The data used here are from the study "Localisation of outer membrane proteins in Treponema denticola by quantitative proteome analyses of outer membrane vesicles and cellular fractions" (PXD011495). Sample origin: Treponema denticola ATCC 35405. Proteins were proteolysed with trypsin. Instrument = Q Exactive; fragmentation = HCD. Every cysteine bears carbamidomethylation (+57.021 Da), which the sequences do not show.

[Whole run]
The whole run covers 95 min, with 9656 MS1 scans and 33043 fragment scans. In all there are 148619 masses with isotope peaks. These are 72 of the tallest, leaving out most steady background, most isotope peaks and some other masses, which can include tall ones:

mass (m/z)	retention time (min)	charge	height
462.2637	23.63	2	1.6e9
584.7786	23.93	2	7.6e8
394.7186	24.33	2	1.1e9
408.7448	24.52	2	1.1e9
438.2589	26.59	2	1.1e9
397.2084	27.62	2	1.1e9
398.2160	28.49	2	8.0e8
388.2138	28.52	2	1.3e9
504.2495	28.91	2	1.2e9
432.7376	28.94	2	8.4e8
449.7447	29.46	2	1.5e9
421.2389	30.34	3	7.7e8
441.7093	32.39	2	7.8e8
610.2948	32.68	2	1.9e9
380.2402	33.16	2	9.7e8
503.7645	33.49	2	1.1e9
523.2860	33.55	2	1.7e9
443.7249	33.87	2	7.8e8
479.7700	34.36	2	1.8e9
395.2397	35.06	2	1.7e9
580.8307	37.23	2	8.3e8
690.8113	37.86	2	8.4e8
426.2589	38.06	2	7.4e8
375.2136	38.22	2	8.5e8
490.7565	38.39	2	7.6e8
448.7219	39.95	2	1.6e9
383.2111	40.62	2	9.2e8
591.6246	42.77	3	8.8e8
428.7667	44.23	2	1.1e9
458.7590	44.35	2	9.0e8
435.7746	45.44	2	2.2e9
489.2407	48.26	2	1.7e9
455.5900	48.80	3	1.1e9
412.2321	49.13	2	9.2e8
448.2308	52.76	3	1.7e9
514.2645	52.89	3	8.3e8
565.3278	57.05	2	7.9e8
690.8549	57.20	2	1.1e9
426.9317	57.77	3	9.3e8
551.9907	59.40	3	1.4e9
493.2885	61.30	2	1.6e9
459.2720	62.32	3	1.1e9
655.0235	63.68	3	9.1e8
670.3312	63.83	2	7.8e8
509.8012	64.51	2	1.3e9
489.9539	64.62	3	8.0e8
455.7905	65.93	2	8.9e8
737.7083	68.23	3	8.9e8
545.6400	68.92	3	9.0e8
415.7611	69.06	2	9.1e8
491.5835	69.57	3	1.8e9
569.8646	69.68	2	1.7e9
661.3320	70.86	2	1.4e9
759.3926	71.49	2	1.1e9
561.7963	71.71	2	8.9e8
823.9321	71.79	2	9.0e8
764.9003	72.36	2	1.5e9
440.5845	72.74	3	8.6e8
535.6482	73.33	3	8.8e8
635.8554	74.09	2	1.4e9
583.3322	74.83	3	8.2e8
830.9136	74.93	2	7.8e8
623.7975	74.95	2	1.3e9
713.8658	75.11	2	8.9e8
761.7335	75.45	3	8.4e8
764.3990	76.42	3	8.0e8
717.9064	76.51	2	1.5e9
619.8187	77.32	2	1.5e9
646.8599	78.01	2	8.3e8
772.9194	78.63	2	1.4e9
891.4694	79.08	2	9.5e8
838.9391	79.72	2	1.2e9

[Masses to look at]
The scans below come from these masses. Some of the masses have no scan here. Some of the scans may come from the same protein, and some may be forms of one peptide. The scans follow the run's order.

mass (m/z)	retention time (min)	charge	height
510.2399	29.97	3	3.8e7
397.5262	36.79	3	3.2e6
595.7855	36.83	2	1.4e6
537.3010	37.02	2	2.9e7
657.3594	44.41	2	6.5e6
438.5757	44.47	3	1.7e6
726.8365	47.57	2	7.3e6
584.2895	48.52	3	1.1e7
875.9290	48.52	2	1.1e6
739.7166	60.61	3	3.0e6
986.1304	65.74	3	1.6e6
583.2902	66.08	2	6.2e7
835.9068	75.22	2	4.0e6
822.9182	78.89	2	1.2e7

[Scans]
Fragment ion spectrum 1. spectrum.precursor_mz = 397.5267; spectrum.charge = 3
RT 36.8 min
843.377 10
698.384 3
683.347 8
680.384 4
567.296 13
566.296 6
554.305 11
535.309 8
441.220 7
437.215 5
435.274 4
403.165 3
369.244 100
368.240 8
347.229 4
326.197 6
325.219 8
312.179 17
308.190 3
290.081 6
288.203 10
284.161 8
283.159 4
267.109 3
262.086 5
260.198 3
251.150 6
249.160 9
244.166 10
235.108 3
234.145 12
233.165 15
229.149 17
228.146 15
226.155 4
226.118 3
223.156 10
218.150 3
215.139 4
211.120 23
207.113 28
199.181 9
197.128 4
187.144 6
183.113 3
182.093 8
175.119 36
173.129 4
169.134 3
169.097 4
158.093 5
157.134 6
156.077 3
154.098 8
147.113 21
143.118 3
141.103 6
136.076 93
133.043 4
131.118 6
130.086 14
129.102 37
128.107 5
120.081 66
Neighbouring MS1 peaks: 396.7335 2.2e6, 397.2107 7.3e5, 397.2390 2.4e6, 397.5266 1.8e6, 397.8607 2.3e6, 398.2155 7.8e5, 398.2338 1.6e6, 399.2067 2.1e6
Hits:
1. AYICEIEHR 0.99
From: Outer membrane protein beta-barrel domain-containing protein (TDE_1091, Q73NR1)
Fragment annotation: 133.043 immonium C(cam), 136.076 immonium Y, 158.093 y1-17, 175.119 y1, 207.113 a2, 235.108 b2, 312.179 y2, 403.165 internal ICE, 441.220 y3, 554.305 y4, 683.347 y5, 843.377 y6

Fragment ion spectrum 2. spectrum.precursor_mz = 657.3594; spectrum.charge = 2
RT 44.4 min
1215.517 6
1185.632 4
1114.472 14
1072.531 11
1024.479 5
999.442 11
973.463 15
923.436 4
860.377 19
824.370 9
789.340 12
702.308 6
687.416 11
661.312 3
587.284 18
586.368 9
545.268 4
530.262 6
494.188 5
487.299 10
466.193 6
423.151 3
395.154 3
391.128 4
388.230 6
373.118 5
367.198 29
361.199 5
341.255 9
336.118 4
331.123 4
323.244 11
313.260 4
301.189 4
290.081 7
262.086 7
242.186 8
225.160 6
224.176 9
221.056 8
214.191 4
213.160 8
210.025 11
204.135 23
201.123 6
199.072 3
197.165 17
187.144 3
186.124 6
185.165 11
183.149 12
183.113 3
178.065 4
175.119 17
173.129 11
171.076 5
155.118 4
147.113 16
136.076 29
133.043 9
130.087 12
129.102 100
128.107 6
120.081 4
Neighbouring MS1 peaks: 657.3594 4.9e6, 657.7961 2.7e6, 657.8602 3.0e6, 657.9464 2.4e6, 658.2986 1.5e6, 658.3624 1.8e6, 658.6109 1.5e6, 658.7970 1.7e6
Hits:
1. KLVIASDGYYGK 0.99
From: Antigen, putative (TDE_2242, Q73KH6)
Fragment annotation: 129.102 y1-18, 130.087 y1-17, 136.076 immonium Y, 147.113 y1, 186.124 y2-18, 204.135 y2, 214.191 a2, 224.176 b2-18, 225.160 b2-17, 242.186 b2, 313.260 a3, 323.244 b3-18, 331.123 internal ASDG, 336.118 internal DGY, 341.255 b3, 367.198 y3, 423.151 internal SDGY, 530.262 y4, 587.284 y5, 702.308 y6, 789.340 y7, 860.377 y8, 973.463 y9, 1072.531 y10

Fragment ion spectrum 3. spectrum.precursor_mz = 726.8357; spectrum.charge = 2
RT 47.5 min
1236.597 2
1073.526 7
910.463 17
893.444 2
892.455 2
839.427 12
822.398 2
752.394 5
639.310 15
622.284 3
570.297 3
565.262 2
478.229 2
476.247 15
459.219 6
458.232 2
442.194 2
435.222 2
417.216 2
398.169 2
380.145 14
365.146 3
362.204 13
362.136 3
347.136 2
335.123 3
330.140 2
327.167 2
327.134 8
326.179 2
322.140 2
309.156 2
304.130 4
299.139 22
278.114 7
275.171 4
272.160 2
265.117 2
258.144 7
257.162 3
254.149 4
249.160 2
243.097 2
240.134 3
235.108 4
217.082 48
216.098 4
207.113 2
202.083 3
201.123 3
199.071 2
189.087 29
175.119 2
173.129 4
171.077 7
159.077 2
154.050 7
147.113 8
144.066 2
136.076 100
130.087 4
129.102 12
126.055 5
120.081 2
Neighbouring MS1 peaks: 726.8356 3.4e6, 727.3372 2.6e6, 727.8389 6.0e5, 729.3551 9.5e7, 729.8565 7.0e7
Hits:
1. SEYYASLYNSQK 0.99
From: ABC transporter, ATP-binding protein (TDE_0184, Q73RA7)
Fragment annotation: 129.102 y1-18, 130.087 y1-17, 136.076 immonium Y, 147.113 y1, 159.077 internal AS, 173.129 internal SL-28, 189.087 a2, 199.071 b2-18, 201.123 internal SL, 202.083 internal NS, 207.113 internal YA-28, 216.098 internal SQ, 217.082 b2, 235.108 internal YA, 254.149 internal ASL-18, 257.162 y2-18, 258.144 y2-17, 272.160 internal ASL, 275.171 y2, 278.114 internal YN, 299.139 internal YY-28, 304.130 internal YAS-18, 322.140 internal YAS, 327.134 internal YY, 330.140 internal NSQ, 347.136 internal YNS-18, 362.136 b3-18, 362.204 y3, 365.146 internal YNS, 380.145 b3, 398.169 internal YYA, 435.222 internal YASL, 458.232 y4-18, 459.219 y4-17, 476.247 y4, 478.229 internal SLYN, 622.284 y5-17, 639.310 y5, 752.394 y6, 822.398 y7-17, 839.427 y7, 892.455 y8-18, 893.444 y8-17, 910.463 y8, 1073.526 y9, 1236.597 y10

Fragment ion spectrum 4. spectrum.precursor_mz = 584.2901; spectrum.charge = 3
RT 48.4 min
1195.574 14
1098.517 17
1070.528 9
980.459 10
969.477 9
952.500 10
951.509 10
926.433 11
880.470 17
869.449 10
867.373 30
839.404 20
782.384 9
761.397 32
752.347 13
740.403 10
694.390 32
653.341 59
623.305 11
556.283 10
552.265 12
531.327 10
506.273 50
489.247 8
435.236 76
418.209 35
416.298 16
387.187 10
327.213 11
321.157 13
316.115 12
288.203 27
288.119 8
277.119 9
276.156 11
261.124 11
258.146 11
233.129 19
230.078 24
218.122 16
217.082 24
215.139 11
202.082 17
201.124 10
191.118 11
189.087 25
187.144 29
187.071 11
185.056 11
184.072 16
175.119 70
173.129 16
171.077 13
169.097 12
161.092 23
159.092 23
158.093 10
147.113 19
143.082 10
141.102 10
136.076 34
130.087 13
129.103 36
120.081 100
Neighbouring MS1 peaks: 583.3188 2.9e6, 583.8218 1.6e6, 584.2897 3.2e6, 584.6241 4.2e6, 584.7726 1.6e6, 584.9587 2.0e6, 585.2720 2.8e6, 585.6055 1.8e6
Hits:
1. NDGLRPATSGEFAPYR 0.99
From: Antigen, putative (TDE_2242, Q73KH6)
Fragment annotation: 120.081 immonium F, 136.076 immonium Y, 141.102 internal PA-28, 158.093 y1-17, 169.097 internal PA, 175.119 y1, 187.071 internal GE, 202.082 a2, 218.122 y3(2+), 230.078 b2, 233.129 internal PY-28, 261.124 internal PY, 277.119 internal EF, 321.157 y2-17, 327.213 internal GLR, 418.209 y3-17, 435.236 y3, 489.247 y4-17, 506.273 y4, 556.283 b5, 653.341 b6, 761.397 y14(2+), 782.384 y6, 839.404 y7, 926.433 y8, 969.477 b10, 1070.528 a11, 1098.517 b11, 1195.574 y11
Probable co-eluting peptide: TSIDEAFEEK [z=2] - 147.113 y1, 189.087 b2, 276.156 y2, 552.265 y4, 623.305 y5, 752.347 y6, 867.373 y7, 980.459 y8

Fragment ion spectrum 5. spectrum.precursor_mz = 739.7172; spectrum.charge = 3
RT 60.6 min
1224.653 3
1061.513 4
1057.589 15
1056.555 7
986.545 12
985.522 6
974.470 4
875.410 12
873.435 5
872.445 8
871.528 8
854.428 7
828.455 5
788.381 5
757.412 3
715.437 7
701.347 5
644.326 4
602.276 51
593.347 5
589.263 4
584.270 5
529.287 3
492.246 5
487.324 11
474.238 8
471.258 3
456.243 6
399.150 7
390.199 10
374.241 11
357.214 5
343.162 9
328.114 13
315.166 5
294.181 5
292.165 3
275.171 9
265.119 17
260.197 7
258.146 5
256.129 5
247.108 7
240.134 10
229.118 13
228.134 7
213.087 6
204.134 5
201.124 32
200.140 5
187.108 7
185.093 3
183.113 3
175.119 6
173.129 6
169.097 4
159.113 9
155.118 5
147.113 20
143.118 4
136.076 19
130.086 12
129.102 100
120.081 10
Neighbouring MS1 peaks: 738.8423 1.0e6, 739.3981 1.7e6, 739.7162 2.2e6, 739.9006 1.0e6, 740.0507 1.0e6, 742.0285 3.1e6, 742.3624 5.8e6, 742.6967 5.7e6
Hits:
1. DISEKPTTIAVSVSSVPDDAGK at M+1 0.99
From: Antigen, putative (TDE_2242, Q73KH6)
Fragment annotation: 129.102 y1-18, 130.086 y1-17, 147.113 y1, 187.108 y2-17, 201.124 a2, 204.134 y2, 229.118 b2, 258.146 y3-17, 275.171 y3, 328.114 internal PDD, 357.214 internal AVSV, 390.199 y4, 399.150 internal PDDA, 456.243 internal EKPT, 584.270 y6-18, 602.276 y6, 701.347 y7, 788.381 y8, 854.428 b8-18, 875.410 y9, 974.470 y10, 985.522 b9, 1056.555 b10, 1061.513 y11, 1224.653 b12-18

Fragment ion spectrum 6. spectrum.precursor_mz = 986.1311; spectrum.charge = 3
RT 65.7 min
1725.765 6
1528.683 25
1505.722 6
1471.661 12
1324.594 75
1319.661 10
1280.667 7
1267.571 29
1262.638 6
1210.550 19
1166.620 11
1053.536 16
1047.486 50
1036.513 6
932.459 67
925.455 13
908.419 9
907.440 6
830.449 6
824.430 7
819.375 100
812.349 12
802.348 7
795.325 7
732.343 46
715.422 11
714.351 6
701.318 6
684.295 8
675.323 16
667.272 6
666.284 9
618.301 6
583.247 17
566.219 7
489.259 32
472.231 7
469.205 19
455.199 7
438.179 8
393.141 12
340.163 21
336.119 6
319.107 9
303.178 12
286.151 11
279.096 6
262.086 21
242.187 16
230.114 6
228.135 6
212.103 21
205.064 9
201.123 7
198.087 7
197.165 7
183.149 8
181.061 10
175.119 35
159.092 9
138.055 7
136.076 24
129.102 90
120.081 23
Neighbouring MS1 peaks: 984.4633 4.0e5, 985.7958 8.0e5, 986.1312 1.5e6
Hits:
1. KLPNQENTQLNM(ox)GFGGYDISGGEWQR at M+1 0.99
From: ABC transporter, ATP-binding protein (TDE_0184, Q73RA7)
Fragment annotation: 120.081 immonium F, 136.076 immonium Y, 159.092 immonium W, 175.119 y1, 201.123 internal IS, 205.064 internal M(ox)G, 212.103 internal PN, 228.135 internal LN, 230.114 internal TQ, 242.187 b2, 262.086 internal NM(ox), 279.096 internal YD, 286.151 y2-17, 303.178 y2, 319.107 internal NM(ox)G, 336.119 internal GYD, 340.163 internal PNQ, 393.141 internal GGYD, 469.205 internal PNQE, 472.231 y3-17, 489.259 y3, 583.247 internal PNQEN, 618.301 y4, 675.323 y5, 684.295 internal PNQENT, 714.351 b12(2+), 732.343 y6, 802.348 y7-17, 819.375 y7, 824.430 b7, 932.459 y8, 1036.513 b9-17, 1047.486 y9, 1053.536 b9, 1166.620 b10, 1210.550 y10, 1262.638 b11-18, 1267.571 y11, 1280.667 b11, 1324.594 y12, 1471.661 y13, 1528.683 y14, 1725.765 y16-64

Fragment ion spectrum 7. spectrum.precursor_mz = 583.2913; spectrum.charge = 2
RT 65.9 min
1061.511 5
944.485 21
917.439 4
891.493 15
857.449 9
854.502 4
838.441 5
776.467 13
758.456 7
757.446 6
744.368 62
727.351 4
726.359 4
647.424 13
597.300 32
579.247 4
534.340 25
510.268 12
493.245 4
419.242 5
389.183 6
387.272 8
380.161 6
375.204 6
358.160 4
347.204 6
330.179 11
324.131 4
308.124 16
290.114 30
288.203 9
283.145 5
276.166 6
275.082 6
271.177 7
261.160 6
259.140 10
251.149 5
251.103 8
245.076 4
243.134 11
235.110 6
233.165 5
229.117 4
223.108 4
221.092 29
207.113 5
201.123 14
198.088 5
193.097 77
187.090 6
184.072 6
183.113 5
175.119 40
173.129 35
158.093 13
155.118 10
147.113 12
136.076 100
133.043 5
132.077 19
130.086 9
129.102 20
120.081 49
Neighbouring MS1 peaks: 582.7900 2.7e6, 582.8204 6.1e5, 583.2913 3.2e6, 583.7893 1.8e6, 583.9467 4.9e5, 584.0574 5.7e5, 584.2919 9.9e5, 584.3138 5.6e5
Hits:
1. NCDEIFVLR 0.90
From: ABC transporter, ATP-binding protein (TDE_0184, Q73RA7)
Fragment annotation: 120.081 immonium F, 133.043 immonium C(cam), 158.093 y1-17, 175.119 y1, 271.177 y2-17, 275.082 b2, 288.203 y2, 358.160 internal DEI, 387.272 y3, 534.340 y4, 647.424 y5, 758.456 y6-18, 776.467 y6, 891.493 y7
Probable co-eluting peptide: GYSIFSYATR [z=2] - 221.092 b2, 276.166 y2, 308.124 b3, 347.204 y3, 510.268 y4, 597.300 y5, 744.368 y6, 857.449 y7, 944.485 y8

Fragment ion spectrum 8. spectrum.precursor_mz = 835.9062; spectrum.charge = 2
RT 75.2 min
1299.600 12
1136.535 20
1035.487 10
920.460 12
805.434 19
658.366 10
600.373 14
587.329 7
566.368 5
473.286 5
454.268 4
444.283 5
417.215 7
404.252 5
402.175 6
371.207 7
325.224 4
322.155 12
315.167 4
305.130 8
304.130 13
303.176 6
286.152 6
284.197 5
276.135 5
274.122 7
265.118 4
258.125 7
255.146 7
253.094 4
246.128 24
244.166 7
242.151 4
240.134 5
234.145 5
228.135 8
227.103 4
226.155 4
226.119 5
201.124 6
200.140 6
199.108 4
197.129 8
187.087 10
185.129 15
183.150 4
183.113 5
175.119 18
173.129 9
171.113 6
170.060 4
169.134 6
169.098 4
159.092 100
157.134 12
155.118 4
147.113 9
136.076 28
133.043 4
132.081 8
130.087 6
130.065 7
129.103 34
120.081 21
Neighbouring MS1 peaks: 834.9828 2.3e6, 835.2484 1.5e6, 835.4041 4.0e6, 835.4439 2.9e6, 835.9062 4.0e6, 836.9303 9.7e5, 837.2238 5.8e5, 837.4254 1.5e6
Hits:
1. LAWYTDDFANAVQR at M+1 0.99
From: Antigen, putative (TDE_2242, Q73KH6)
Fragment annotation: 120.081 immonium F, 136.076 immonium Y, 157.134 a2, 159.092 immonium W, 171.113 internal AV, 175.119 y1, 185.129 b2, 200.140 internal VQ-28, 228.135 internal VQ, 258.125 internal AW, 265.118 internal YT, 286.152 y2-17, 303.176 y2, 371.207 b3, 473.286 y4, 587.329 y5, 658.366 y6, 805.434 y7, 920.460 y8, 1035.487 y9, 1136.535 y10, 1299.600 y11

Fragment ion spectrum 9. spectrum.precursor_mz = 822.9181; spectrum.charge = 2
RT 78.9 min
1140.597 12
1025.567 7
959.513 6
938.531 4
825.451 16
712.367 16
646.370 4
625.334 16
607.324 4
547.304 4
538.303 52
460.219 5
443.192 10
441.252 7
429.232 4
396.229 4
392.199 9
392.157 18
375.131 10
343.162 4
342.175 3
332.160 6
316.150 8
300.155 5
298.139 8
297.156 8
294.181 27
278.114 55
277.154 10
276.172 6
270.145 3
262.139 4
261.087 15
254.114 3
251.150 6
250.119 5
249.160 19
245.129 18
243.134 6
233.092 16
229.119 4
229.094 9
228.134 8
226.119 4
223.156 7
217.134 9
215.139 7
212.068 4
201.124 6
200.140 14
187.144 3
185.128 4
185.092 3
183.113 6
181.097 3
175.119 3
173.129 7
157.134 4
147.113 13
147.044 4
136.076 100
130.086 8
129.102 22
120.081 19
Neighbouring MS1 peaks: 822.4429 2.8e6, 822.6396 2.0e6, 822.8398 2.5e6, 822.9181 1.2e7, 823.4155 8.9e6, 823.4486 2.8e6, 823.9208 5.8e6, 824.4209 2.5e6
Hits:
1. YNNIDSILSSPFFK 0.99
From: ABC transporter, ATP-binding protein (TDE_0184, Q73RA7)
Fragment annotation: 120.081 immonium F, 129.102 y1-18, 130.086 y1-17, 136.076 immonium Y, 147.113 y1, 173.129 internal SI-28, 183.113 internal SI-18, 185.092 internal SP, 200.140 internal NI-28, 201.124 internal SI, 217.134 internal PF-28, 228.134 internal NI, 229.094 internal NN, 229.119 internal ID, 245.129 internal PF, 250.119 a2, 261.087 b2-17, 276.172 y2-18, 277.154 y2-17, 278.114 b2, 294.181 y2, 298.139 internal IDS-18, 316.150 internal IDS, 332.160 internal SPF, 342.175 internal NNI, 343.162 internal NID, 375.131 b3-17, 392.157 b3, 392.199 internal PFF, 429.232 internal IDSI, 441.252 y3, 538.303 y4, 607.324 y5-18, 625.334 y5, 712.367 y6, 825.451 y7, 938.531 y8, 1025.567 y9, 1140.597 y10

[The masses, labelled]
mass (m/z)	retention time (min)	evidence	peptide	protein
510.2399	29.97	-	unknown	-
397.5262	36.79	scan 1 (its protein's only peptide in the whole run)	AYICEIEHR	Outer membrane protein beta-barrel domain-containing protein (Q73NR1) (rests on one peptide)
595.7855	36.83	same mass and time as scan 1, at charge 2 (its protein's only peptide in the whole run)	AYICEIEHR	Outer membrane protein beta-barrel domain-containing protein (Q73NR1) (rests on one peptide)
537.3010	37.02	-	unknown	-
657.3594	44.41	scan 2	KLVIASDGYYGK	Antigen, putative (Q73KH6)
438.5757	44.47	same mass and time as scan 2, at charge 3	KLVIASDGYYGK	Antigen, putative (Q73KH6)
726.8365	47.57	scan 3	SEYYASLYNSQK	ABC transporter, ATP-binding protein (Q73RA7)
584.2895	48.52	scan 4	NDGLRPATSGEFAPYR	Antigen, putative (Q73KH6)
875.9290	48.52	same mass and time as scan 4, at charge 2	NDGLRPATSGEFAPYR	Antigen, putative (Q73KH6)
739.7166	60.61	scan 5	DISEKPTTIAVSVSSVPDDAGK at M+1	Antigen, putative (Q73KH6)
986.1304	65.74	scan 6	KLPNQENTQLNM(ox)GFGGYDISGGEWQR at M+1	ABC transporter, ATP-binding protein (Q73RA7)
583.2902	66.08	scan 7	NCDEIFVLR	ABC transporter, ATP-binding protein (Q73RA7)
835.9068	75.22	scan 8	LAWYTDDFANAVQR at M+1	Antigen, putative (Q73KH6)
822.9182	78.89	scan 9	YNNIDSILSSPFFK	ABC transporter, ATP-binding protein (Q73RA7)

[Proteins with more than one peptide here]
- Scans 2, 4, 5 and 8: 4 peptides of Antigen, putative (TDE_2242, Q73KH6). These scans cover residues 533-554, 572-585, 739-754 and 762-773 of its 821 residues.
- Scans 3, 6, 7 and 9: 4 peptides of ABC transporter, ATP-binding protein (TDE_0184, Q73RA7). These scans cover residues 442-481, 536-544 and 561-572 of its 586 residues.